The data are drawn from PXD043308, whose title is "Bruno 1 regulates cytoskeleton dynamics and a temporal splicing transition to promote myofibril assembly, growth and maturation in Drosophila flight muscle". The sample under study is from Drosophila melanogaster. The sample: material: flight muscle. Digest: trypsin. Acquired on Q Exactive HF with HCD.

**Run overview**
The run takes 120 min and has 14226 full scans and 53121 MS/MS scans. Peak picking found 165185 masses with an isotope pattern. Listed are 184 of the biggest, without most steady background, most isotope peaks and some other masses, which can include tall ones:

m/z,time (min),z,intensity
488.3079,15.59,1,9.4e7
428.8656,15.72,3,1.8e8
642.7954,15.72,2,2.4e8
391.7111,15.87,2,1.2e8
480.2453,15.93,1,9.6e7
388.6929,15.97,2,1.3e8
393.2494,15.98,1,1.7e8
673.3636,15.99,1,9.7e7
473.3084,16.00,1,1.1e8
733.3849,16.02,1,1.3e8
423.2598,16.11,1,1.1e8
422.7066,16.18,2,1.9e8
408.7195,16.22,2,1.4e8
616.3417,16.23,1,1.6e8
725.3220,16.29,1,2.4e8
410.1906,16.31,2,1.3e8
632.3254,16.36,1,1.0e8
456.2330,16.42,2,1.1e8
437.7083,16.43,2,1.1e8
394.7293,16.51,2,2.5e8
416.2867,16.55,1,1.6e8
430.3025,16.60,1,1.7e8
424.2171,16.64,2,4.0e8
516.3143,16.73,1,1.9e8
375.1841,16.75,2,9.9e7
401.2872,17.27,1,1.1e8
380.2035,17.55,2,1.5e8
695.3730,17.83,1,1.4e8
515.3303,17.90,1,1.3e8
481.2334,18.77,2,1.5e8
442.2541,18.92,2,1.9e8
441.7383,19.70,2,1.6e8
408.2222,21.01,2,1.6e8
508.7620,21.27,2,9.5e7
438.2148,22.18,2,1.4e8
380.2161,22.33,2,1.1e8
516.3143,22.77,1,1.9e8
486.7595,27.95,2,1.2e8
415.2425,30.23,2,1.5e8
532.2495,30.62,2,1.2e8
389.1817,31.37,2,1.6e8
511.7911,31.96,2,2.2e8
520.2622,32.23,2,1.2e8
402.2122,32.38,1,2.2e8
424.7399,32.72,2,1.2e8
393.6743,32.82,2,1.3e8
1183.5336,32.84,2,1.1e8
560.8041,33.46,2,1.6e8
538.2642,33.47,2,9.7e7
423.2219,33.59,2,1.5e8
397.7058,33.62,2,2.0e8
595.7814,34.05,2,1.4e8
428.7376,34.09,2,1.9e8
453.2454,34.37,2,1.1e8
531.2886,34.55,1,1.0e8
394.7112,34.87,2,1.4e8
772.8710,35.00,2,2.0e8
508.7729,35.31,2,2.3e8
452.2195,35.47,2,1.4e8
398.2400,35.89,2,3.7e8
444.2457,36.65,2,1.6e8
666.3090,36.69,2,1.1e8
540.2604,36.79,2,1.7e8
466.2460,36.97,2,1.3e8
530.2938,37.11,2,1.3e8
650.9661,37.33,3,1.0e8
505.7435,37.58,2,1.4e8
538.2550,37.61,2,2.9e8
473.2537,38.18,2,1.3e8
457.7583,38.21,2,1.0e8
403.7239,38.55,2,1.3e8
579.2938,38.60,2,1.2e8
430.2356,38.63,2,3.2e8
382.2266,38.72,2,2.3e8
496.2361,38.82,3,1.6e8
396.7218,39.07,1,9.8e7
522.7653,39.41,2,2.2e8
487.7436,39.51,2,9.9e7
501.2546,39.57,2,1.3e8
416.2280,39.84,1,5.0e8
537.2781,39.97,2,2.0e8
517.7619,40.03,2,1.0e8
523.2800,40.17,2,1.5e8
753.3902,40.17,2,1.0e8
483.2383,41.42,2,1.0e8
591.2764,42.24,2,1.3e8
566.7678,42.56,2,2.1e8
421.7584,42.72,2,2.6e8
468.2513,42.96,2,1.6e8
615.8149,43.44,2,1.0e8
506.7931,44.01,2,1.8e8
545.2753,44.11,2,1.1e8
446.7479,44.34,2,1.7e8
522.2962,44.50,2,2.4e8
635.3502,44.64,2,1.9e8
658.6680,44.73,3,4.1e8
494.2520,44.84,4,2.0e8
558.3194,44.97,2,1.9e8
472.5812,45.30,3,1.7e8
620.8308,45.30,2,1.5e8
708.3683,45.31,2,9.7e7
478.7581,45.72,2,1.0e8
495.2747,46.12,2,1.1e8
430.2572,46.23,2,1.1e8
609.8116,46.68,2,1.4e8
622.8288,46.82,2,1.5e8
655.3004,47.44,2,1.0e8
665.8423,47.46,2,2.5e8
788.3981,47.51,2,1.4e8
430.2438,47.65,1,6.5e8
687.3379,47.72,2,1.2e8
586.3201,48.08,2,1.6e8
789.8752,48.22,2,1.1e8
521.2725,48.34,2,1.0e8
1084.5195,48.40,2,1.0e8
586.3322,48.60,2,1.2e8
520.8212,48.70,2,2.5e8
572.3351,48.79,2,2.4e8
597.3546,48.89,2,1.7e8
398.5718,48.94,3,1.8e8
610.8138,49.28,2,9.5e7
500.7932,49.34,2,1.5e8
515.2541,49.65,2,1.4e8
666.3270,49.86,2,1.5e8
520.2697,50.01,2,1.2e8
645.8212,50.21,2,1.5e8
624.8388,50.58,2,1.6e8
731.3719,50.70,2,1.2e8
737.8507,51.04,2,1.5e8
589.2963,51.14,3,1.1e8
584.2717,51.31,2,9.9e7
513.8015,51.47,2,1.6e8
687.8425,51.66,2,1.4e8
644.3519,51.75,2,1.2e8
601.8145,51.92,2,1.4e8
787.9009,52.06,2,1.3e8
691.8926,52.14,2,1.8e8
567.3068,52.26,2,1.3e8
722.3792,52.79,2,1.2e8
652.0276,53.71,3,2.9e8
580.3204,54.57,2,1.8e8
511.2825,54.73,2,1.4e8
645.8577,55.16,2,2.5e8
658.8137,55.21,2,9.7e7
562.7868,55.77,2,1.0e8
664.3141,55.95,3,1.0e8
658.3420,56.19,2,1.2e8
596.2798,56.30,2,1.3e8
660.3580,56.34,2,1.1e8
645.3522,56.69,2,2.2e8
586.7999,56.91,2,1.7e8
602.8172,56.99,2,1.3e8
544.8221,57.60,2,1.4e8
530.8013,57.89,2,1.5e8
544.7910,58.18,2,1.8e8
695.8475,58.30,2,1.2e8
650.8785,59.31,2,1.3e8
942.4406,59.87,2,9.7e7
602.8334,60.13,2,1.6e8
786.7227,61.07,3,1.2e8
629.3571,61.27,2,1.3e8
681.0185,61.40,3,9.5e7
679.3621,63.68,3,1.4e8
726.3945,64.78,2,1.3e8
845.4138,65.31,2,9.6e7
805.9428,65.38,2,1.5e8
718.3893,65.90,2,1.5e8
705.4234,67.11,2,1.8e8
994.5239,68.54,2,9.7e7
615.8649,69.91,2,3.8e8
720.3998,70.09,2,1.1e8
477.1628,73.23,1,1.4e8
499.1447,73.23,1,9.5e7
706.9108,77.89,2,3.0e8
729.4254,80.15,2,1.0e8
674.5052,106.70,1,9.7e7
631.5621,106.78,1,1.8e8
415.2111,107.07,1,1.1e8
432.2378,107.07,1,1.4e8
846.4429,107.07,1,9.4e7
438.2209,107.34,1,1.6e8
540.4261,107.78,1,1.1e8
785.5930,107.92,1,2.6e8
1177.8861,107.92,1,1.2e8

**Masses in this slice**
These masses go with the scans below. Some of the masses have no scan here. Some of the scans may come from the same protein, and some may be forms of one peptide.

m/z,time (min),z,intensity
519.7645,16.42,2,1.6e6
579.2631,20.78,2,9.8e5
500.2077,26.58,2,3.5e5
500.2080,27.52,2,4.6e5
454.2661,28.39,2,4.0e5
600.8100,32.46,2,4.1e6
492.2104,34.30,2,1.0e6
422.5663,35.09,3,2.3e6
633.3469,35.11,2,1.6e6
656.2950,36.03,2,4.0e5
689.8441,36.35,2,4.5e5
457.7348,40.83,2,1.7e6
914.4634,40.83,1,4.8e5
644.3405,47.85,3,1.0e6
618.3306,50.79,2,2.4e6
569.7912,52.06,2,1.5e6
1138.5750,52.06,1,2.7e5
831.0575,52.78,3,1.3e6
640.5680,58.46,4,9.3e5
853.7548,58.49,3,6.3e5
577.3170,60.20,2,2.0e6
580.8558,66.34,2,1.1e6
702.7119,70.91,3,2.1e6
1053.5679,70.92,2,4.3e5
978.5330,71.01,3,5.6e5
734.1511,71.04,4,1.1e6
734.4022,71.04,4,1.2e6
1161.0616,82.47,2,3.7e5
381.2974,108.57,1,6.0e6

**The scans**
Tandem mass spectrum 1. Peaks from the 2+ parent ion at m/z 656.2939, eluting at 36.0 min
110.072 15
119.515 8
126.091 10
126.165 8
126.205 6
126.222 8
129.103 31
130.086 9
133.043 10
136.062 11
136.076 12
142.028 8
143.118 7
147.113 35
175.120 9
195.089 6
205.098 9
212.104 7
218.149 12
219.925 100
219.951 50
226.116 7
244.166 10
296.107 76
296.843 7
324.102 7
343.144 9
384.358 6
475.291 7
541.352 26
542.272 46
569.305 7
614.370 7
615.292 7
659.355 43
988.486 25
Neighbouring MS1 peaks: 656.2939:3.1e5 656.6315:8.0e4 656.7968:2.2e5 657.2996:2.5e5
Peak labels: 147.113 = y(1)+ +K | 218.149 = y(2)+ +A | 659.355 = y(6)+ | 988.486 = y(9)+ +SNQ | 324.102 = b(2)+ +C(cam)Y | 129.103 = y(1)-H2O+ | 130.086 = y(1)-NH3+ | 133.043 = a(1)+ | 296.107 = a(2)+ | 343.144 = int. PNM | 136.076 = imm Y
Candidates, best first:
* C(cam)YSNQPNMVAK	0.90
Protein: Protein Obscurin (Obsc, A8DYP0)

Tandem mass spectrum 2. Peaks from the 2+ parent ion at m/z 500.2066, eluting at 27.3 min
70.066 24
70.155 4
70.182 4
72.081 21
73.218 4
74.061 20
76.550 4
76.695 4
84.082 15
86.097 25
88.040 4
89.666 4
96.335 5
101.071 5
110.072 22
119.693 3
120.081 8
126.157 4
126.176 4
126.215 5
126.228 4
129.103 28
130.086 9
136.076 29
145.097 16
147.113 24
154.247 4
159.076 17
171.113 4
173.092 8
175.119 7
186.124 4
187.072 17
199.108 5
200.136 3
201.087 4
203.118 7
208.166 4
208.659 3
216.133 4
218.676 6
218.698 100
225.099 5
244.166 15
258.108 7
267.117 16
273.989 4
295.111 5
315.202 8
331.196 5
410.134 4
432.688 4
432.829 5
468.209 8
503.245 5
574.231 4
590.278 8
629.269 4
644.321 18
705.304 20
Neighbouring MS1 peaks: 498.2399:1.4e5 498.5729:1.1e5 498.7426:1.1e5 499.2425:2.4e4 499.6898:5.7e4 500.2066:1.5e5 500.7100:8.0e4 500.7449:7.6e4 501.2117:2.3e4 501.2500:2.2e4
Peak labels: 147.113 = y(1)+ +K | 244.166 = y(2)+ +P | 331.196 = y(3)+ +S | 503.245 = y(5)+ +GD | 590.278 = y(6)+ +S | 705.304 = y(7)+ +D | 295.111 = b(2)+ +M(ox)F | 410.134 = b(3)+ +D | 129.103 = y(1)-H2O+ | 130.086 = y(1)-NH3+ | 267.117 = a(2)+ | 468.209 = precursor-CH4SO++ | 70.066 = imm P | 84.082 = imm K-NH3 | 88.040 = imm D | 120.081 = imm F
Candidates, best first:
* M(ox)FDSGDSPK	0.99
Protein: Protein Obscurin (Obsc, A8DYP0)

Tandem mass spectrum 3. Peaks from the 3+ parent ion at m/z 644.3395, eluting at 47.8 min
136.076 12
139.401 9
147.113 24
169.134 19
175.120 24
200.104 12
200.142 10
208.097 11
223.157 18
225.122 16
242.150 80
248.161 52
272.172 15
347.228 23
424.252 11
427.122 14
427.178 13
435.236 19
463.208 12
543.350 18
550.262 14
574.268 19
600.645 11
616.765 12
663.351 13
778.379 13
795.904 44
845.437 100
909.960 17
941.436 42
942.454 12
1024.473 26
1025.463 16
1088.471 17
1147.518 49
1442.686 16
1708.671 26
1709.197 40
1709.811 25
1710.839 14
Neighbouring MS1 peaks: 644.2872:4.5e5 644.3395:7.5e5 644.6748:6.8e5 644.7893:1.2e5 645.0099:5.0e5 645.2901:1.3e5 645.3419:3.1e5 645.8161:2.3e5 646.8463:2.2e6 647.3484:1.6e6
Peak labels: 147.113 = y(1)+ +K | 248.161 = y(2)+ +T | 347.228 = y(3)+ +V | 543.350 = y(5)+ +PV | 795.904 = y(13)++ | 845.437 = y(14)++ +V | 242.150 = b(2)+ +IQ | 225.122 = b(2)-NH3+ | 136.076 = imm Y
Candidates, best first:
* IQVYRPVEC(cam)ENPVVTK	0.90
Protein: Protein Obscurin (Obsc, A8DYP0)
Another precursor seems to contribute: AQM(ox)YDLDYPR [z=2] - 175.120 = y(1)+ | 200.104 = b(2)+ | 272.172 = y(2)+ | 435.236 = y(3)+ | 550.262 = y(4)+ | 663.351 = y(5)+ | 941.436 = y(7)+ | 1088.471 = y(8)+

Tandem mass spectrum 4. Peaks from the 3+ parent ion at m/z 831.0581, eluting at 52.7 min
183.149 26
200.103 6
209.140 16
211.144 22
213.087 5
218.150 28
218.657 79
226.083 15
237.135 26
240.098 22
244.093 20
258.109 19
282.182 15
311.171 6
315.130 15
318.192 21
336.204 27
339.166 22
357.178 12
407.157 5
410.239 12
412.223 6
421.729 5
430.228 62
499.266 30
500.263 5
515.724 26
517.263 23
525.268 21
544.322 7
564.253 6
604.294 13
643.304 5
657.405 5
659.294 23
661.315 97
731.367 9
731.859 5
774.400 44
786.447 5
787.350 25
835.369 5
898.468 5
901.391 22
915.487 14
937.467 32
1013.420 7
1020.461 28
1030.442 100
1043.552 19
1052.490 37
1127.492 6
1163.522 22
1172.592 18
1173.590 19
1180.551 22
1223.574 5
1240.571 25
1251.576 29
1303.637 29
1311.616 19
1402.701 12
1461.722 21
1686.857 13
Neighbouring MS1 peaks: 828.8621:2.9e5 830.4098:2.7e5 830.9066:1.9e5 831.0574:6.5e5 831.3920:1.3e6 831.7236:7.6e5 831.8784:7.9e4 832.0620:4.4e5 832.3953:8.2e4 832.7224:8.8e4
Peak labels: 218.150 = y(2)+ +AK | 430.228 = y(4)+ +PD | 517.263 = y(5)+ +S | 604.294 = y(6)+ +S | 661.315 = y(7)+ +G | 774.400 = y(8)+ +L | 937.467 = y(9)+ +Y | 1052.490 = y(10)+ +D | 1180.551 = y(11)+ +Q | 1251.576 = y(12)+ +A | 1461.722 = y(14)+ +PL | 731.367 = y(14)++ | 237.135 = b(2)+ +HV | 336.204 = b(3)+ +V | 499.266 = b(4)+ +Y | 659.294 = b(5)+ +C(cam) | 787.350 = b(6)+ +Q | 901.391 = b(7)+ +N | 1030.442 = b(8)+ +E | 515.724 = b(8)++ | 1127.492 = b(9)+ +P | 564.253 = b(9)++ | 1240.571 = b(10)+ +L | 1311.616 = b(11)+ +A | 412.223 = y(4)-H2O+ | 643.304 = y(7)-H2O+ | 1163.522 = y(11)-NH3+ | 318.192 = b(3)-H2O+ | 1013.420 = b(8)-NH3+ | 209.140 = a(2)+ | 183.149 = int. PL-CO | 200.103 = int. AQ | 211.144 = int. PL | 213.087 = int. PD | 226.083 = int. NE-H2O | 244.093 = int. NE | 282.182 = int. PLA | 315.130 = int. AQD | 407.157 = int. QDY | 410.239 = int. PLAQ | 525.268 = int. PLAQD
Candidates, best first:
* HVVYC(cam)QNEPLAQDYLGSSPDAK	0.99
Protein: Protein Obscurin (Obsc, A8DYP0)

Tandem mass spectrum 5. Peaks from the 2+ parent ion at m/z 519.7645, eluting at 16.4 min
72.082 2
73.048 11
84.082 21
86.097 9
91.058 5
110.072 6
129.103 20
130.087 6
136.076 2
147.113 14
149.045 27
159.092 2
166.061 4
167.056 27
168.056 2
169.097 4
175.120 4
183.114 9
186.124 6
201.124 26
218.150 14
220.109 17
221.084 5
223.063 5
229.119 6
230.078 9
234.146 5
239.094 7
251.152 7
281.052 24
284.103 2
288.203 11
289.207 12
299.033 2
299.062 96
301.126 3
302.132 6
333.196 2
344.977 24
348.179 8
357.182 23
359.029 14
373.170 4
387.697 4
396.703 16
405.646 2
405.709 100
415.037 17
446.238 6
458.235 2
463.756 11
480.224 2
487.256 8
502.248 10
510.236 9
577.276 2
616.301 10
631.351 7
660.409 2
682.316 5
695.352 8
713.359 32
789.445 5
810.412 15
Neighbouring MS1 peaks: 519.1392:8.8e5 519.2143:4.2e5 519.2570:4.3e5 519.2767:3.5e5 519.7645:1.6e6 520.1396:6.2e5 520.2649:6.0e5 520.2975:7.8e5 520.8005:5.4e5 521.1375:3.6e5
Peak labels: 147.113 = y(1)+ +K | 234.146 = y(2)+ +S | 458.235 = y(4)+ +SH | 616.301 = y(6)+ +SA | 713.359 = y(7)+ +P | 357.182 = y(7)++ | 810.412 = y(8)+ +P | 405.709 = y(8)++ | 229.119 = b(2)+ +EV | 129.103 = y(1)-H2O+ | 130.087 = y(1)-NH3+ | 695.352 = y(7)-H2O+ | 348.179 = y(7)-H2O++ | 396.703 = y(8)-H2O++ | 446.238 = y(9)-H2O++ | 201.124 = a(2)+ | 480.224 = int. PSASH | 577.276 = int. PPSASH | 72.082 = imm V | 84.082 = imm K-NH3 | 110.072 = imm H
Candidates, best first:
* EVPPSASHSK	0.99
Protein: Protein Obscurin (Obsc, A8DYP0)

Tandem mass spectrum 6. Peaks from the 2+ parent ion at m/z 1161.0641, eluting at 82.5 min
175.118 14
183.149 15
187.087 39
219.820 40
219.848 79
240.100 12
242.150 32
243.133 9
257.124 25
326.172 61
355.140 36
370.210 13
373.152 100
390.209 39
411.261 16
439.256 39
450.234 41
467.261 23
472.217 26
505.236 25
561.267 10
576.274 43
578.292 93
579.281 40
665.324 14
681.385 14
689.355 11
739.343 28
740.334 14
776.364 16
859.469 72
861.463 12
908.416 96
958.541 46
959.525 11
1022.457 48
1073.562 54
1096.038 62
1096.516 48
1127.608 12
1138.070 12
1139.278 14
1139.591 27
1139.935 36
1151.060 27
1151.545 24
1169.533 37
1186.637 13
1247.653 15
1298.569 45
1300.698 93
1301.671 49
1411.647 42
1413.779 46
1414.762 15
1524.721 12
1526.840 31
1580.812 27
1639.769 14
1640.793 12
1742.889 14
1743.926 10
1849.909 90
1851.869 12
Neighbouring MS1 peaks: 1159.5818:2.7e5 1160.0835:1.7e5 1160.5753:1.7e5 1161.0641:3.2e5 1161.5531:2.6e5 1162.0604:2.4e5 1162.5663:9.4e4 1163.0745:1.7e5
Peak labels: 579.281 = y(6)+ | 908.416 = y(9)+ +PTM | 1022.457 = y(10)+ +N | 1169.533 = y(11)+ +F | 1298.569 = y(12)+ +E | 1411.647 = y(13)+ +L | 1524.721 = y(14)+ +I | 1639.769 = y(15)+ +D | 1849.909 = y(17)+ +PI | 373.152 = b(3)+ +EGW | 472.217 = b(4)+ +V | 561.267 = y(6)-H2O+ | 355.140 = b(3)-H2O+ | 326.172 = int. PID | 439.256 = int. PIDI | 681.385 = int. PIDILE
Candidates, best first:
* EGWVPIDILEFNPTMSSSNGK	0.99
Protein: Protein Obscurin (Obsc, A8DYP0)

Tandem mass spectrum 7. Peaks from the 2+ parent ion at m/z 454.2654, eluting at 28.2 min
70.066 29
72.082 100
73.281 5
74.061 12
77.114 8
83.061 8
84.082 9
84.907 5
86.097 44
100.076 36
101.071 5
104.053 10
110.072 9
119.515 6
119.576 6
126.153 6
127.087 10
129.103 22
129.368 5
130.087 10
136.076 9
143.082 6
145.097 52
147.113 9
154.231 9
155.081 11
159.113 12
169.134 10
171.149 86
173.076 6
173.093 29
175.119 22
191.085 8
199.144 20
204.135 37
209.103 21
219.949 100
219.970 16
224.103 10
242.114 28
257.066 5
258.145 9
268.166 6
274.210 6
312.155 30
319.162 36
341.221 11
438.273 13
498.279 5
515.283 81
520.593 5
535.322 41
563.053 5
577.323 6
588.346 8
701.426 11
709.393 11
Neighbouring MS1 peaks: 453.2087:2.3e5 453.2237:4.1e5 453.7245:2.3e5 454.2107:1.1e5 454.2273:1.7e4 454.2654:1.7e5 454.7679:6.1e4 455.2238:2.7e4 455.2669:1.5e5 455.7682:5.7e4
Peak labels: 147.113 = y(1)+ +K | 341.221 = y(3)+ +PP | 438.273 = y(4)+ +P | 535.322 = y(5)+ +P | 268.166 = y(5)++ | 709.393 = y(7)+ +SS | 199.144 = b(2)+ +VV | 129.103 = y(1)-H2O+ | 130.087 = y(1)-NH3+ | 171.149 = a(2)+ | 70.066 = imm P | 72.082 = imm V | 84.082 = imm K-NH3
Candidates, best first:
* VVSSPPPPK	0.99
Protein: Protein Obscurin (Obsc, A8DYP0)

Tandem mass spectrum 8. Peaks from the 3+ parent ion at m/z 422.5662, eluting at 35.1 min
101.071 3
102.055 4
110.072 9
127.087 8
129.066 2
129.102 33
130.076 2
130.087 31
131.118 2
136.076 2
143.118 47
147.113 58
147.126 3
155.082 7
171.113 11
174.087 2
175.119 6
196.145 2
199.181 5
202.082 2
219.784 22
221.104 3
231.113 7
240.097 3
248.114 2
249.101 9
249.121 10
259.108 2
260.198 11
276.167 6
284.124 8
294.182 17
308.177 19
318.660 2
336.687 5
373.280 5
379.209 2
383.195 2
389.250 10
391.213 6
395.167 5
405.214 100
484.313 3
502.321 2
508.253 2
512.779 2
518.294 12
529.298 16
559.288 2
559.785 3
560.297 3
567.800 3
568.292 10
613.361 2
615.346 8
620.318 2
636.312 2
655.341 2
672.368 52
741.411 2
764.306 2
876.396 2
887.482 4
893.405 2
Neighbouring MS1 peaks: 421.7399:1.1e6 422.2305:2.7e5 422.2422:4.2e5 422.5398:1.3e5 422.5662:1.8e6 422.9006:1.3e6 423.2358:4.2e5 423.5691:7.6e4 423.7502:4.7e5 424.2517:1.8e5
Peak labels: 147.113 = y(1)+ +K | 260.198 = y(2)+ +L | 373.280 = y(3)+ +L | 502.321 = y(4)+ +E | 887.482 = y(7)+ +EQQ | 512.779 = y(8)++ +H | 379.209 = b(3)+ +LQH | 508.253 = b(4)+ +E | 636.312 = b(5)+ +Q | 318.660 = b(5)++ | 893.405 = b(7)+ +QE | 560.297 = b(9)++ +LL | 129.102 = y(1)-H2O+ | 130.087 = y(1)-NH3+ | 484.313 = y(4)-H2O+ | 613.361 = y(5)-NH3+ | 741.411 = y(6)-NH3+ | 567.800 = y(9)-H2O++ | 568.292 = y(9)-NH3++ | 876.396 = b(7)-NH3+ | 395.167 = int. QHE | 101.071 = imm Q | 102.055 = imm E | 110.072 = imm H
Candidates, best first:
* LQHEQQELLK	0.99
Protein: Protein Obscurin (Obsc, A8DYP0)
Another precursor seems to contribute: AVGPEITR [z=2] - 171.113 = b(2)+ | 175.119 = y(1)+ | 276.167 = y(2)+ | 389.250 = y(3)+ | 518.294 = y(4)+ | 615.346 = y(5)+ | 672.368 = y(6)+

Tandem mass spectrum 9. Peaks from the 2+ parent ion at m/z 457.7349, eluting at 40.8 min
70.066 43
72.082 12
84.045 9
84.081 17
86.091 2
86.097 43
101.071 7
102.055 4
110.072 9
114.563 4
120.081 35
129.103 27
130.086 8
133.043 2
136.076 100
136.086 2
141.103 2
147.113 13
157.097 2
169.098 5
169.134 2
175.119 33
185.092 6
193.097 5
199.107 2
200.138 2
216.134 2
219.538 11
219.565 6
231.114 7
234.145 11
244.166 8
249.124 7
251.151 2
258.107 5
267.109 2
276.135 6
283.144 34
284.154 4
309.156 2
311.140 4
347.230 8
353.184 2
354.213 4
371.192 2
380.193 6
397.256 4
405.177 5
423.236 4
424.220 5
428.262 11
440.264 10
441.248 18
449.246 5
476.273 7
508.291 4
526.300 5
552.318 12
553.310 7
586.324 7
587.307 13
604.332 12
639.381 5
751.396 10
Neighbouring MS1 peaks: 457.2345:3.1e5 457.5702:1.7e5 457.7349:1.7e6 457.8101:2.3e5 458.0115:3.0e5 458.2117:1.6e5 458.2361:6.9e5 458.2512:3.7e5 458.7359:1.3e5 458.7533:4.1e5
Peak labels: 147.113 = y(1)+ +K | 234.145 = y(2)+ +S | 347.230 = y(3)+ +L | 476.273 = y(4)+ +E | 604.332 = y(5)+ +Q | 751.396 = y(6)+ +F | 311.140 = b(2)+ +YF | 129.103 = y(1)-H2O+ | 130.086 = y(1)-NH3+ | 216.134 = y(2)-H2O+ | 586.324 = y(5)-H2O+ | 587.307 = y(5)-NH3+ | 283.144 = a(2)+ | 258.107 = int. QE | 276.135 = int. FQ | 353.184 = int. QEL-H2O | 371.192 = int. QEL | 405.177 = int. FQE | 84.045 = imm E-H2O | 84.081 = imm K-NH3 | 86.097 = imm L/I | 101.071 = imm Q | 102.055 = imm E | 120.081 = imm F | 136.076 = imm Y
Candidates, best first:
* YFQELSK	0.99
Protein: Protein Obscurin (Obsc, A8DYP0)

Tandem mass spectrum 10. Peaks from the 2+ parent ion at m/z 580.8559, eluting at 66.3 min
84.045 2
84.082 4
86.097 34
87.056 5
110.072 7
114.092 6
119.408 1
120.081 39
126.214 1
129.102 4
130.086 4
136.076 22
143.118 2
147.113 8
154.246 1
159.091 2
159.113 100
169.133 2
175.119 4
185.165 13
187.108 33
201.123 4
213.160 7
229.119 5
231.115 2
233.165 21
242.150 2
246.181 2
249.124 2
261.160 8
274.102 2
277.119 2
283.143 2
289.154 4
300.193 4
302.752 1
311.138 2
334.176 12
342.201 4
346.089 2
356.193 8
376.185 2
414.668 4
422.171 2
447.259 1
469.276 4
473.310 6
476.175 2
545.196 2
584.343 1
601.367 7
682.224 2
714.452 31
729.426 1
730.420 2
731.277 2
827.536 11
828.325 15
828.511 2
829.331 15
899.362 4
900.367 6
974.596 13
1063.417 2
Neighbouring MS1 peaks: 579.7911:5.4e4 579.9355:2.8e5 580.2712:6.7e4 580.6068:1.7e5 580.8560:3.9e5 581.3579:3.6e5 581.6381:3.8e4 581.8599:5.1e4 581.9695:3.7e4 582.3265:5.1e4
Peak labels: 147.113 = y(1)+ +K | 246.181 = y(2)+ +V | 473.310 = y(4)+ +NI | 601.367 = y(5)+ +Q | 714.452 = y(6)+ +L | 827.536 = y(7)+ +I | 974.596 = y(8)+ +F | 187.108 = b(2)+ +SV | 334.176 = b(3)+ +F | 447.259 = b(4)+ +I | 129.102 = y(1)-H2O+ | 130.086 = y(1)-NH3+ | 584.343 = y(5)-NH3+ | 159.113 = a(2)+ | 185.165 = int. IV-CO | 213.160 = int. IV | 233.165 = int. FI-CO | 242.150 = int. LQ | 261.160 = int. FI | 356.193 = int. LQN | 469.276 = int. ILQN | 84.045 = imm Q-NH3 | 84.082 = imm K-NH3 | 86.097 = imm L/I | 87.056 = imm N | 120.081 = imm F
Candidates, best first:
* SVFILQNIVK	0.99
Protein: Protein Obscurin (Obsc, A8DYP0)

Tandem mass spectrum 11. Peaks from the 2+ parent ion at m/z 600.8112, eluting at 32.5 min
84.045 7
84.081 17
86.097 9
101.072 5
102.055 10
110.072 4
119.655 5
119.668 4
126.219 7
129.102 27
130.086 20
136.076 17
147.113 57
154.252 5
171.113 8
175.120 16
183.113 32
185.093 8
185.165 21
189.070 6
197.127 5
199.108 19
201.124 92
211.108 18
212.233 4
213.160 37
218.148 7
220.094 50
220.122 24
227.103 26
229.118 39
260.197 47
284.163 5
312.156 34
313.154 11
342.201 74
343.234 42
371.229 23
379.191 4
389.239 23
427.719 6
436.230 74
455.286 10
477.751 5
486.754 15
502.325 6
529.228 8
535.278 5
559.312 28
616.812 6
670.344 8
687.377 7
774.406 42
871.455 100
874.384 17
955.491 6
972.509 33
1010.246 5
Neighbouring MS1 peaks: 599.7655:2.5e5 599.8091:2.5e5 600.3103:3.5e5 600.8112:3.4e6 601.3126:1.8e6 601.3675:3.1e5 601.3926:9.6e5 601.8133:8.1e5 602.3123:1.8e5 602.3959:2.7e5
Peak labels: 147.113 = y(1)+ +K | 343.234 = y(3)+ +PV | 559.312 = y(5)+ +SE | 687.377 = y(6)+ +Q | 774.406 = y(7)+ +S | 871.455 = y(8)+ +P | 436.230 = y(8)++ | 972.509 = y(9)+ +T | 486.754 = y(9)++ | 229.118 = b(2)+ +EV | 129.102 = y(1)-H2O+ | 130.086 = y(1)-NH3+ | 670.344 = y(6)-NH3+ | 379.191 = y(7)-NH3++ | 427.719 = y(8)-NH3++ | 955.491 = y(9)-NH3+ | 477.751 = y(9)-H2O++ | 211.108 = b(2)-H2O+ | 312.156 = b(3)-H2O+ | 102.055 = a(1)+ | 201.124 = a(2)+ | 171.113 = int. TP-CO | 185.093 = int. PS | 197.127 = int. PV | 199.108 = int. TP | 227.103 = int. EP | 313.154 = int. PSQ | 529.228 = int. PSQSE | 84.045 = imm E-H2O | 84.081 = imm K-NH3 | 101.072 = imm Q
Candidates, best first:
* EVTPSQSEPVK	0.99
Protein: Protein Obscurin (Obsc, A8DYP0)

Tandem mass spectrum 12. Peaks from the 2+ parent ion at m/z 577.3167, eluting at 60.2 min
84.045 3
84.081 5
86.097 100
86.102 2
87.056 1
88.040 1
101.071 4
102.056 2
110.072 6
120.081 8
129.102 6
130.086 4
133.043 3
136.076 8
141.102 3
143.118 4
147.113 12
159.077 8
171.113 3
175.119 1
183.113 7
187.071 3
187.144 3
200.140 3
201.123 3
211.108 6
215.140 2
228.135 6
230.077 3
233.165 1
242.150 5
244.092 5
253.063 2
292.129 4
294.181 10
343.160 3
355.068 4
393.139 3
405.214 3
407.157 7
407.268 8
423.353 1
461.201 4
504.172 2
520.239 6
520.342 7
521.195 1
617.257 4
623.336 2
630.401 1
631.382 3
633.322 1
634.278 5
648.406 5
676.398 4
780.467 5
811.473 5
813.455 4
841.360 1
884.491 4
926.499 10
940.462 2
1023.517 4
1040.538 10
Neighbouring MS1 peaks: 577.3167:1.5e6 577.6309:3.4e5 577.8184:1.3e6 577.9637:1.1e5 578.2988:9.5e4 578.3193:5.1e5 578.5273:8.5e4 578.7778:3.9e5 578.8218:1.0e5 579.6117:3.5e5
Peak labels: 147.113 = y(1)+ +K | 294.181 = y(2)+ +F | 407.268 = y(3)+ +L | 520.342 = y(4)+ +L | 648.406 = y(5)+ +Q | 811.473 = y(6)+ +Y | 926.499 = y(7)+ +D | 1040.538 = y(8)+ +N | 228.135 = b(2)+ +IN | 343.160 = b(3)+ +D | 634.278 = b(5)+ +YQ | 129.102 = y(1)-H2O+ | 130.086 = y(1)-NH3+ | 631.382 = y(5)-NH3+ | 1023.517 = y(8)-NH3+ | 211.108 = b(2)-NH3+ | 617.257 = b(5)-NH3+ | 200.140 = a(2)+ | 230.077 = int. ND | 242.150 = int. QL | 292.129 = int. YQ | 393.139 = int. NDY | 405.214 = int. YQL | 407.157 = int. DYQ | 520.239 = int. DYQL | 521.195 = int. NDYQ | 84.045 = imm Q-NH3 | 84.081 = imm K-NH3 | 86.097 = imm L/I | 87.056 = imm N | 88.040 = imm D | 101.071 = imm Q | 120.081 = imm F | 136.076 = imm Y
Candidates, best first:
* INDYQLLFK	0.99
Protein: Protein Obscurin (Obsc, A8DYP0)
Another precursor seems to contribute: DAGLEFDVAHTSVLTR [z=3] - 175.119 = y(1)+ | 187.071 = b(2)+ | 244.092 = b(3)+ | 676.398 = y(6)+ | 813.455 = y(7)+ | 884.491 = y(8)+

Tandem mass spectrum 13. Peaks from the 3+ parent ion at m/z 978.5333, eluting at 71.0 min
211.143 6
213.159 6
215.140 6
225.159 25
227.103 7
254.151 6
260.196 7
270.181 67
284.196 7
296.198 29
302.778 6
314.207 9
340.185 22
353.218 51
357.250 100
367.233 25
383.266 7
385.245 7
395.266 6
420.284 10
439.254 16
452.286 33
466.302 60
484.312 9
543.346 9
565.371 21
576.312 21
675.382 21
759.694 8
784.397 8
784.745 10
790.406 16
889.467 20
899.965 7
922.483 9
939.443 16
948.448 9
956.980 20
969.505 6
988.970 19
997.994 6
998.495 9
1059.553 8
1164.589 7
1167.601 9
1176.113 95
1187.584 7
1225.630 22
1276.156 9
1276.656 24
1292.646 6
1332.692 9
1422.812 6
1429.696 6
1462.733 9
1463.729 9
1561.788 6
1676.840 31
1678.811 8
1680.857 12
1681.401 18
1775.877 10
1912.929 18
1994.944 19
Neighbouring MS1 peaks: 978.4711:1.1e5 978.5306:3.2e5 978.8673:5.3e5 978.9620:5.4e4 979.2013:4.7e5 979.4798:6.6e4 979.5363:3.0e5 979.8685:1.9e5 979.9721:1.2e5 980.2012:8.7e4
Peak labels: 260.196 = y(2)+ +LK | 357.250 = y(3)+ +P | 543.346 = y(5)+ +SV | 922.483 = y(8)+ +SYE | 1059.553 = y(9)+ +H | 1187.584 = y(10)+ +Q | 1462.733 = y(12)+ +FQ | 1561.788 = y(13)+ +V | 1676.840 = y(14)+ +D | 1775.877 = y(15)+ +V | 1912.929 = y(16)+ +H | 956.980 = y(16)++ | 1176.113 = y(20)++ | 1225.630 = y(21)++ +V | 1276.156 = y(22)++ +T | 1332.692 = y(23)++ +L | 270.181 = b(3)+ +VAV | 383.266 = b(4)+ +L | 484.312 = b(5)+ +T | 997.994 = y(17)-NH3++ | 1167.601 = y(20)-NH3++ | 466.302 = b(5)-H2O+ | 565.371 = b(6)-H2O+ | 211.143 = int. PL | 213.159 = int. VL | 215.140 = int. LT | 227.103 = int. PE | 284.196 = int. AVL | 296.198 = int. VLT-H2O | 314.207 = int. VLT | 340.185 = int. PEI | 385.245 = int. AVLT | 439.254 = int. VPEI | 576.312 = int. PEIVH | 675.382 = int. PEIVHV | 998.495 = y(17)-NH3++ iso1 | 1276.656 = y(22)++ iso1 | 1463.729 = y(12)+ iso1
Candidates, best first:
* VAVLTVPEIVHVDVFQQHSYESVPLK	0.99
Protein: a variant or close relative of Protein Obscurin (Obsc, A8DYP0)

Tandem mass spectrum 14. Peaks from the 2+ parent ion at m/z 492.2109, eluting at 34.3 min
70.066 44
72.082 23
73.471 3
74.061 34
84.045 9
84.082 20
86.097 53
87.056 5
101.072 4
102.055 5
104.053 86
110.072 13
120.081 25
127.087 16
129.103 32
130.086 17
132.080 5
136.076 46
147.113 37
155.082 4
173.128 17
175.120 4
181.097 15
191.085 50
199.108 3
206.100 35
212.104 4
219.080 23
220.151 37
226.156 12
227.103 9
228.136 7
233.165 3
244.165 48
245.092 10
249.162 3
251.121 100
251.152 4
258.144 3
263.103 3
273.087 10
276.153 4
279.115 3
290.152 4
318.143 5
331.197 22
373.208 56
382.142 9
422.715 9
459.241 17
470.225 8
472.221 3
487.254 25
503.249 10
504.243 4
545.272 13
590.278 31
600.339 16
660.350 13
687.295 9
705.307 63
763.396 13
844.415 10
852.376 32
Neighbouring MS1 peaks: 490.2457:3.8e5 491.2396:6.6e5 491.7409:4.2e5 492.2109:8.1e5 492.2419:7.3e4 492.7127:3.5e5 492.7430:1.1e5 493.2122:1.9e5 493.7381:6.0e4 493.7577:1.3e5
Relative to scan 2, this peptide measures about 15.99 Da lighter. Recurring here: that scan's y(1)+, y(2)+, y(3)+, y(5)+, y(6)+ and y(7)+. Shifted by that mass: that scan's b(2)+ to 279.115.
Peak labels: 147.113 = y(1)+ +K | 244.165 = y(2)+ +P | 331.197 = y(3)+ +S | 503.249 = y(5)+ +GD | 590.278 = y(6)+ +S | 705.307 = y(7)+ +D | 852.376 = y(8)+ +F | 279.115 = b(2)+ +MF | 129.103 = y(1)-H2O+ | 130.086 = y(1)-NH3+ | 226.156 = y(2)-H2O+ | 687.295 = y(7)-H2O+ | 251.121 = a(2)+ | 263.103 = int. FD | 70.066 = imm P | 84.082 = imm K-NH3 | 104.053 = imm M | 120.081 = imm F
Candidates, best first:
* MFDSGDSPK	0.99
Protein: Protein Obscurin (Obsc, A8DYP0)
Another precursor seems to contribute: M(ox)AYINPEK [z=2] - 219.080 = b(2)+ | 276.153 = y(2)+ | 373.208 = y(3)+ | 382.142 = b(3)+ | 487.254 = y(4)+ | 600.339 = y(5)+ | 763.396 = y(6)+

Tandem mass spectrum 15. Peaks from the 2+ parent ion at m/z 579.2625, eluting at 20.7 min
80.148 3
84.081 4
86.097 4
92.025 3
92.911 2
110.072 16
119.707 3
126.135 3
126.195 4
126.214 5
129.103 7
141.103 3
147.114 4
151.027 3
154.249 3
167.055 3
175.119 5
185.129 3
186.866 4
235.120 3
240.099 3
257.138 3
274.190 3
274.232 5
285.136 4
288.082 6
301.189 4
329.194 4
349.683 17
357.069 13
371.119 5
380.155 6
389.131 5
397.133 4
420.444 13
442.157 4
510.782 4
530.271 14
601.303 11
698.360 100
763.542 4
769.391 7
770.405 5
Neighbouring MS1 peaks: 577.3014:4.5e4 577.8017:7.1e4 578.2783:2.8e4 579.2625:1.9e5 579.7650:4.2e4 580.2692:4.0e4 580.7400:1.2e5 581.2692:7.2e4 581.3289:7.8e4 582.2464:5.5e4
Peak labels: 175.119 = y(1)+ +R | 329.194 = y(3)+ +PG | 530.271 = y(6)+ +GGS | 601.303 = y(7)+ +A | 698.360 = y(8)+ +P | 349.683 = y(8)++ | 769.391 = y(9)+ +A | 288.082 = b(3)+ +DGD | 389.131 = b(4)+ +T | 371.119 = b(4)-H2O+ | 442.157 = b(5)-H2O+
Candidates, best first:
* DGDTAPAGGSPGR	0.99
Protein: Protein Obscurin (Obsc, A8DYP0)

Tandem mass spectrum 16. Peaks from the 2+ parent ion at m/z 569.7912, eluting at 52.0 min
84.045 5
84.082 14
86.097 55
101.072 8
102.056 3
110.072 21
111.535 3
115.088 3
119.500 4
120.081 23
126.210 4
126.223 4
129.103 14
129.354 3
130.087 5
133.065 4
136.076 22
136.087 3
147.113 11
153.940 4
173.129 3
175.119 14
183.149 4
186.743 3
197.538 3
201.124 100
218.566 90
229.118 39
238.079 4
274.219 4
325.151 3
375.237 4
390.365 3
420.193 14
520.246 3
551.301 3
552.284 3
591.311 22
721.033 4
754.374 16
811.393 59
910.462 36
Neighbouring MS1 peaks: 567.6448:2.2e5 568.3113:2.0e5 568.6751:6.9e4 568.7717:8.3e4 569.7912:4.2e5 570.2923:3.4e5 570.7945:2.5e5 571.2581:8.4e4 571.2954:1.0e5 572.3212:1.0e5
Peak labels: 175.119 = y(1)+ +R | 375.237 = y(3)+ +SL | 591.311 = y(5)+ +SE | 754.374 = y(6)+ +Y | 811.393 = y(7)+ +G | 910.462 = y(8)+ +V | 229.118 = b(2)+ +DI | 201.124 = a(2)+ | 84.045 = imm E-H2O | 86.097 = imm L/I | 102.056 = imm E | 136.076 = imm Y
Candidates, best first:
* DIVGYSESLR	0.99
Protein: Protein Obscurin (Obsc, A8DYP0)

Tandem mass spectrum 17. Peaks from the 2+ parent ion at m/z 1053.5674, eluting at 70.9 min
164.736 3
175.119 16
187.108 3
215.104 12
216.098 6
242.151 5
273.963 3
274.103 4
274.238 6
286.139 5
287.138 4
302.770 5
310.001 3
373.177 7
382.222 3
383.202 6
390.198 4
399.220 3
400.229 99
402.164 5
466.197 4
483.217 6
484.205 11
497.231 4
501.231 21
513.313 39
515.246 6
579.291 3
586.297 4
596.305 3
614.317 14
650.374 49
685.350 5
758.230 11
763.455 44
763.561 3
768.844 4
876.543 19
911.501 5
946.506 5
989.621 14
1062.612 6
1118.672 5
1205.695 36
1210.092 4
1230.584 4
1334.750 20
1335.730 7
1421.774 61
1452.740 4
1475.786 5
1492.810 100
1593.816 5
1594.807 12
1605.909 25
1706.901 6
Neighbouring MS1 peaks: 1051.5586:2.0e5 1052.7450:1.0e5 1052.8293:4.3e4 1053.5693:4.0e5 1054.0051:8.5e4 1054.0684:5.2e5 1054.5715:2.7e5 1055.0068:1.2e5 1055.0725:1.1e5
Peak labels: 175.119 = y(1)+ +R | 400.229 = y(3)+ +PQ | 513.313 = y(4)+ +L | 650.374 = y(5)+ +H | 763.455 = y(6)+ +L | 876.543 = y(7)+ +I | 989.621 = y(8)+ +L | 1118.672 = y(9)+ +E | 1205.695 = y(10)+ +S | 1334.750 = y(11)+ +E | 1421.774 = y(12)+ +S | 1492.810 = y(13)+ +A | 1605.909 = y(14)+ +I | 946.506 = y(17)++ +ASQ | 215.104 = b(2)+ +VD | 286.139 = b(3)+ +A | 373.177 = b(4)+ +S | 501.231 = b(5)+ +Q | 614.317 = b(6)+ +I | 685.350 = b(7)+ +A | 1230.584 = b(12)+ | 1593.816 = b(15)+ +ILH | 1706.901 = b(16)+ +L | 382.222 = y(3)-H2O+ | 383.202 = y(3)-NH3+ | 1475.786 = y(13)-NH3+ | 483.217 = b(5)-H2O+ | 484.205 = b(5)-NH3+ | 596.305 = b(6)-H2O+ | 187.108 = a(2)+ | 216.098 = int. SQ | 242.151 = int. QI | 274.103 = int. DAS | 402.164 = int. DASQ
Candidates, best first:
* VDASQIASESELILHLPQR	0.99
Protein: Protein Obscurin (Obsc, A8DYP0)

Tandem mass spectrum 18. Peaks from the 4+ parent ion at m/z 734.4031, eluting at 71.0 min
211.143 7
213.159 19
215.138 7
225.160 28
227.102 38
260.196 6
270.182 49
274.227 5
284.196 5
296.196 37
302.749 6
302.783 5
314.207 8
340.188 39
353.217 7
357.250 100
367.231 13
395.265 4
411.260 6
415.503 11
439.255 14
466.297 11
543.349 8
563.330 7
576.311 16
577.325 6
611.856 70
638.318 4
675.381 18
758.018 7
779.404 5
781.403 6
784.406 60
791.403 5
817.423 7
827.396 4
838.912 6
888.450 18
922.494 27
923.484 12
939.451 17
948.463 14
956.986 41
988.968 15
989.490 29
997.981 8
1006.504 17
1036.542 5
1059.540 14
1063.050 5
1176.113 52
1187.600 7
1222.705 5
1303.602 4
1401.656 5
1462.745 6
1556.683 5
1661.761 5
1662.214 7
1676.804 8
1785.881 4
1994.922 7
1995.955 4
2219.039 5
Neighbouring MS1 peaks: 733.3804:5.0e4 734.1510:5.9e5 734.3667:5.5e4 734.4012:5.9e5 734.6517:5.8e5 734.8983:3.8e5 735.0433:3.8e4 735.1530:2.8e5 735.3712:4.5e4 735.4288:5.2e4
Peak labels: 260.196 = y(2)+ +LK | 357.250 = y(3)+ +P | 543.349 = y(5)+ +SV | 922.494 = y(8)+ +SYE | 1059.540 = y(9)+ +H | 1187.600 = y(10)+ +Q | 1462.745 = y(12)+ +FQ | 781.403 = y(13)++ +V | 1676.804 = y(14)+ +D | 838.912 = y(14)++ | 888.450 = y(15)++ +V | 956.986 = y(16)++ +H | 638.318 = y(16)+++ | 1006.504 = y(17)++ +V | 1063.050 = y(18)++ +I | 1176.113 = y(20)++ +PE | 784.406 = y(20)+++ | 817.423 = y(21)+++ +V | 270.182 = b(3)+ +VAV | 948.463 = y(16)-NH3++ | 466.297 = b(5)-H2O+ | 211.143 = int. PL | 213.159 = int. VL | 215.138 = int. LT | 227.102 = int. PE | 284.196 = int. AVL | 296.196 = int. VLT-H2O | 314.207 = int. VLT | 340.188 = int. PEI | 411.260 = int. LTVP | 439.255 = int. VPEI | 576.311 = int. PEIVH | 675.381 = int. PEIVHV
Candidates, best first:
* VAVLTVPEIVHVDVFQQHSYESVPLK via the M+1 peak	0.99
Protein: a variant or close relative of Protein Obscurin (Obsc, A8DYP0)

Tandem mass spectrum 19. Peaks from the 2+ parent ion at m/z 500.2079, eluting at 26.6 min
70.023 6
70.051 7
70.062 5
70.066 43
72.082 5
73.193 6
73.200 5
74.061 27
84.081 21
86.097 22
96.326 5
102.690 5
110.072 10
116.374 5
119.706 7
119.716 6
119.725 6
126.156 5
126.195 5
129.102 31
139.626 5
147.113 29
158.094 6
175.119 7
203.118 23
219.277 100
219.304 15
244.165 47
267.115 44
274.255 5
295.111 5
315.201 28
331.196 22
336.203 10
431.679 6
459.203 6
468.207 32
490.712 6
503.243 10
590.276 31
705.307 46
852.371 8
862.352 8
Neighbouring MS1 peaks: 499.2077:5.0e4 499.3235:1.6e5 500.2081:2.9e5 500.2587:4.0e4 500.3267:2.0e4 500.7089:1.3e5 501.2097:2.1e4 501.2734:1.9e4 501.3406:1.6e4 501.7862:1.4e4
Same precursor as scan 2. Recurring here: that scan's b(2)+, y(1)+, y(2)+, y(3)+, y(5)+, y(6)+ and y(7)+.
Peak labels: 147.113 = y(1)+ +K | 244.165 = y(2)+ +P | 331.196 = y(3)+ +S | 503.243 = y(5)+ +GD | 590.276 = y(6)+ +S | 705.307 = y(7)+ +D | 852.371 = y(8)+ +F | 295.111 = b(2)+ +M(ox)F | 129.102 = y(1)-H2O+ | 267.115 = a(2)+ | 468.207 = precursor-CH4SO++ | 70.066 = imm P | 84.081 = imm K-NH3
Candidates, best first:
* M(ox)FDSGDSPK	0.99
Protein: Protein Obscurin (Obsc, A8DYP0)

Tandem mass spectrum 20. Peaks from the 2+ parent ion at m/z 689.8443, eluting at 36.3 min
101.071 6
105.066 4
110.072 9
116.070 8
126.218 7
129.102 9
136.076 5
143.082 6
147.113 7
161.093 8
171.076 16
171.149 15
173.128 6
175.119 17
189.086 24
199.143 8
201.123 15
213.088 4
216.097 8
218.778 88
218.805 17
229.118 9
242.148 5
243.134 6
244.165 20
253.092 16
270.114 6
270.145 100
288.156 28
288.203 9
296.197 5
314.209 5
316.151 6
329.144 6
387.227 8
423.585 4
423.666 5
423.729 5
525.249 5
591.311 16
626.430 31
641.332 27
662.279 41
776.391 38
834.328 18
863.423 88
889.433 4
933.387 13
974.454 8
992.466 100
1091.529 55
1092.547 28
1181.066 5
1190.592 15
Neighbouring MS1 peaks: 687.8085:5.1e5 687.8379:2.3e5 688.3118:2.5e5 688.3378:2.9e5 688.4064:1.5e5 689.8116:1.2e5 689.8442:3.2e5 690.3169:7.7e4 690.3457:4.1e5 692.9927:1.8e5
Peak labels: 175.119 = y(1)+ +R | 288.203 = y(2)+ +I | 591.311 = y(5)+ +SSE | 776.391 = y(7)+ +GQ | 863.423 = y(8)+ +S | 992.466 = y(9)+ +E | 1091.529 = y(10)+ +V | 1190.592 = y(11)+ +V | 189.086 = b(2)+ +ST | 288.156 = b(3)+ +V | 387.227 = b(4)+ +V | 974.454 = y(9)-H2O+ | 171.076 = b(2)-H2O+ | 270.145 = b(3)-H2O+ | 161.093 = a(2)+ | 171.149 = int. VV-CO | 173.128 = int. TV-CO | 199.143 = int. VV | 201.123 = int. TV | 216.097 = int. QS | 229.118 = int. VE | 243.134 = int. EI | 316.151 = int. VES | 101.071 = imm Q
Candidates, best first:
* STVVESGQSSEIR	0.99
Protein: Protein Obscurin (Obsc, A8DYP0)

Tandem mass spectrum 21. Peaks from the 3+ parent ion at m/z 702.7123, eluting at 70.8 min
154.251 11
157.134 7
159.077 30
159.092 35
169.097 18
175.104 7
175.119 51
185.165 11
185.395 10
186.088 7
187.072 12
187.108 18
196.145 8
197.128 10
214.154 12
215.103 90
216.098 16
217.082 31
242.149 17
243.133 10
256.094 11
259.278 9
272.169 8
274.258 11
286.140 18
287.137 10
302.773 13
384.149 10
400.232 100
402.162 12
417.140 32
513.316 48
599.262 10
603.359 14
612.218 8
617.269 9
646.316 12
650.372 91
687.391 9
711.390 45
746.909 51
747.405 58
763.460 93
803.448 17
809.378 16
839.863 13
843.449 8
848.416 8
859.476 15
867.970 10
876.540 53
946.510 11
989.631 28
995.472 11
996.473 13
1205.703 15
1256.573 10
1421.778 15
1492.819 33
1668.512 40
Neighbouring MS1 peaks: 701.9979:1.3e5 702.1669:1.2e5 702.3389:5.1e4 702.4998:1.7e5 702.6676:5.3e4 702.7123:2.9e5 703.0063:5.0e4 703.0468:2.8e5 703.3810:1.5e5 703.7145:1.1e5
The same neutral mass as scan 17, at another charge and at about the same time. Recurring here: that scan's y(5)+, y(6)+, y(7)+, y(8)+, y(10)+, y(12)+, y(13)+ and y(17)++.
Peak labels: 175.119 = y(1)+ +R | 400.232 = y(3)+ +PQ | 513.316 = y(4)+ +L | 650.372 = y(5)+ +H | 763.460 = y(6)+ +L | 876.540 = y(7)+ +I | 989.631 = y(8)+ +L | 1205.703 = y(10)+ +SE | 603.359 = y(10)++ | 1421.778 = y(12)+ +SE | 711.390 = y(12)++ | 1492.819 = y(13)+ +A | 746.909 = y(13)++ | 803.448 = y(14)++ +I | 946.510 = y(17)++ +ASQ | 215.103 = b(2)+ +VD | 286.140 = b(3)+ +A | 187.108 = a(2)+ | 159.077 = int. AS | 187.072 = int. DA | 214.154 = int. QI-CO | 216.098 = int. SQ | 217.082 = int. SE | 242.149 = int. QI | 243.133 = int. EL | 287.137 = int. ASQ | 402.162 = int. DASQ | 747.405 = y(13)++ iso1
Candidates, best first:
* VDASQIASESELILHLPQR	0.99
Protein: Protein Obscurin (Obsc, A8DYP0)

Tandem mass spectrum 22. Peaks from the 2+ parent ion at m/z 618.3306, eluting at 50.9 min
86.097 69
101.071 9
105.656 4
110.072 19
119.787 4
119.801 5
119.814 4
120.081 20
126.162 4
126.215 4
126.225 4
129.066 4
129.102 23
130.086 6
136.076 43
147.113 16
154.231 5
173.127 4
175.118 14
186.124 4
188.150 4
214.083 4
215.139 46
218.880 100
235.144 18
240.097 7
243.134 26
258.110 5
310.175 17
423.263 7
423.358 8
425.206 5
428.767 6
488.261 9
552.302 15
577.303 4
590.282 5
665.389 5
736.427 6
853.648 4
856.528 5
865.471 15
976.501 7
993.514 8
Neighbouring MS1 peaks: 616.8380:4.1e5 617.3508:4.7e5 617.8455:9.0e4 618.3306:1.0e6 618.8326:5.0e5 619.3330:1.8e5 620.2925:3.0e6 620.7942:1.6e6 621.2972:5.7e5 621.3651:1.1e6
Peak labels: 147.113 = y(1)+ +K | 310.175 = y(2)+ +Y | 423.263 = y(3)+ +L | 552.302 = y(4)+ +E | 665.389 = y(5)+ +I | 736.427 = y(6)+ +A | 865.471 = y(7)+ +E | 993.514 = y(8)+ +Q | 243.134 = b(2)+ +LE | 129.102 = y(1)-H2O+ | 130.086 = y(1)-NH3+ | 976.501 = y(8)-NH3+ | 488.261 = y(8)-H2O++ | 215.139 = a(2)+ | 240.097 = int. EQ-H2O | 258.110 = int. EQ | 86.097 = imm L/I | 101.071 = imm Q | 136.076 = imm Y
Candidates, best first:
* LEQEAIELYK	0.99
Protein: Protein Obscurin (Obsc, A8DYP0)

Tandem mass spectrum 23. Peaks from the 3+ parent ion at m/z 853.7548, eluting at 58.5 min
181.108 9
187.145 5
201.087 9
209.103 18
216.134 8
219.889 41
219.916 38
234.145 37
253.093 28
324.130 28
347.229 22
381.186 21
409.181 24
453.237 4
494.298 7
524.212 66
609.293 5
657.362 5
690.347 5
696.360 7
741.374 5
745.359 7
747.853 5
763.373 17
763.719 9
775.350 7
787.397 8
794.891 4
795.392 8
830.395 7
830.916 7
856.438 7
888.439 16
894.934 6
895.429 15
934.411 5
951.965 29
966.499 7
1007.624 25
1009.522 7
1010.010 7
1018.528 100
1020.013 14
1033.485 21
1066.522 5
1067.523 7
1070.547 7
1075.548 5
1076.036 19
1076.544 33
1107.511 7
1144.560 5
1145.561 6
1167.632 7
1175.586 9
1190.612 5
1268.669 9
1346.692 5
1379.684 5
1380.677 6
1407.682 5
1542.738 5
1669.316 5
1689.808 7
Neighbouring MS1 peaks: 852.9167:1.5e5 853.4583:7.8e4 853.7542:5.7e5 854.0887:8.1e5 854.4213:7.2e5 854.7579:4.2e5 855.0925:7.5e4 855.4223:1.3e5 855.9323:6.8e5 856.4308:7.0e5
Peak labels: 234.145 = y(2)+ +SK | 347.229 = y(3)+ +L | 494.298 = y(4)+ +F | 657.362 = y(5)+ +Y | 1070.547 = y(9)+ | 763.373 = y(13)++ | 856.438 = y(15)++ +SV | 1018.528 = y(18)++ +PNL | 1076.036 = y(19)++ +D | 1144.560 = y(20)++ +H | 201.087 = b(2)+ +AE | 409.181 = b(4)+ +AH | 524.212 = b(5)+ +D | 1190.612 = b(11)+ | 745.359 = b(14)++ +PSD | 794.891 = b(15)++ +V | 830.395 = b(16)++ +A | 894.934 = b(17)++ +E | 951.965 = b(18)++ +N | 1033.485 = b(19)++ +Y | 216.134 = y(2)-H2O+ | 1009.522 = y(18)-H2O++ | 1010.010 = y(18)-NH3++ | 1067.523 = y(19)-NH3++ | 181.108 = int. AH-CO | 209.103 = int. AH | 253.093 = int. HD | 324.130 = int. AHD | 795.392 = b(15)++ iso1 | 1076.544 = y(19)++ iso1
Candidates, best first:
* AEAHDPNLSVRPSDVAENYFLSK	0.99
Protein: Protein Obscurin (Obsc, A8DYP0)

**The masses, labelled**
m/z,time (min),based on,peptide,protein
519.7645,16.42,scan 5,EVPPSASHSK,Obsc
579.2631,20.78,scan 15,DGDTAPAGGSPGR,Obsc
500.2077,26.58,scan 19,M(ox)FDSGDSPK,Obsc
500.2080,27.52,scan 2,M(ox)FDSGDSPK,Obsc
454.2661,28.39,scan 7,VVSSPPPPK,Obsc
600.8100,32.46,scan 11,EVTPSQSEPVK,Obsc
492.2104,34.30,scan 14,MFDSGDSPK,Obsc
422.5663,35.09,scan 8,LQHEQQELLK,Obsc
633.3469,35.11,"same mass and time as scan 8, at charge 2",LQHEQQELLK,Obsc
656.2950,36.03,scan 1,C(cam)YSNQPNMVAK,Obsc
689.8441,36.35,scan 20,STVVESGQSSEIR,Obsc
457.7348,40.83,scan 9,YFQELSK,Obsc
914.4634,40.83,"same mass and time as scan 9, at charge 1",YFQELSK,Obsc
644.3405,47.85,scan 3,IQVYRPVEC(cam)ENPVVTK,Obsc
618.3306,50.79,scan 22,LEQEAIELYK,Obsc
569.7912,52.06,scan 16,DIVGYSESLR,Obsc
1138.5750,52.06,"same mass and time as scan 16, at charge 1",DIVGYSESLR,Obsc
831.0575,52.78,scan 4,HVVYC(cam)QNEPLAQDYLGSSPDAK,Obsc
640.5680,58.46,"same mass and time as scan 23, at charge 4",AEAHDPNLSVRPSDVAENYFLSK,Obsc
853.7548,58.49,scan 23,AEAHDPNLSVRPSDVAENYFLSK,Obsc
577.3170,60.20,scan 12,INDYQLLFK,Obsc
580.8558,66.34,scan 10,SVFILQNIVK,Obsc
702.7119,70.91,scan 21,VDASQIASESELILHLPQR,Obsc
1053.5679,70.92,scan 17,VDASQIASESELILHLPQR,Obsc
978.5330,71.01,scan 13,VAVLTVPEIVHVDVFQQHSYESVPLK,a variant or close relative of Obsc
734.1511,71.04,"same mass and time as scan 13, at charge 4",VAVLTVPEIVHVDVFQQHSYESVPLK,a variant or close relative of Obsc
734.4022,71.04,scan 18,VAVLTVPEIVHVDVFQQHSYESVPLK via the M+1 peak,a variant or close relative of Obsc
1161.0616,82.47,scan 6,EGWVPIDILEFNPTMSSSNGK,Obsc
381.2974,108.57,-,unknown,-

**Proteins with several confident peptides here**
- Scans 1, 2, 3, 4, 5, 6, 7, 8, 9, 10, 11, 12, 13, 14, 15, 16, 17, 18, 19, 20, 21, 22 and 23: 19 peptides of Protein Obscurin (Obsc, A8DYP0) or of its close relatives.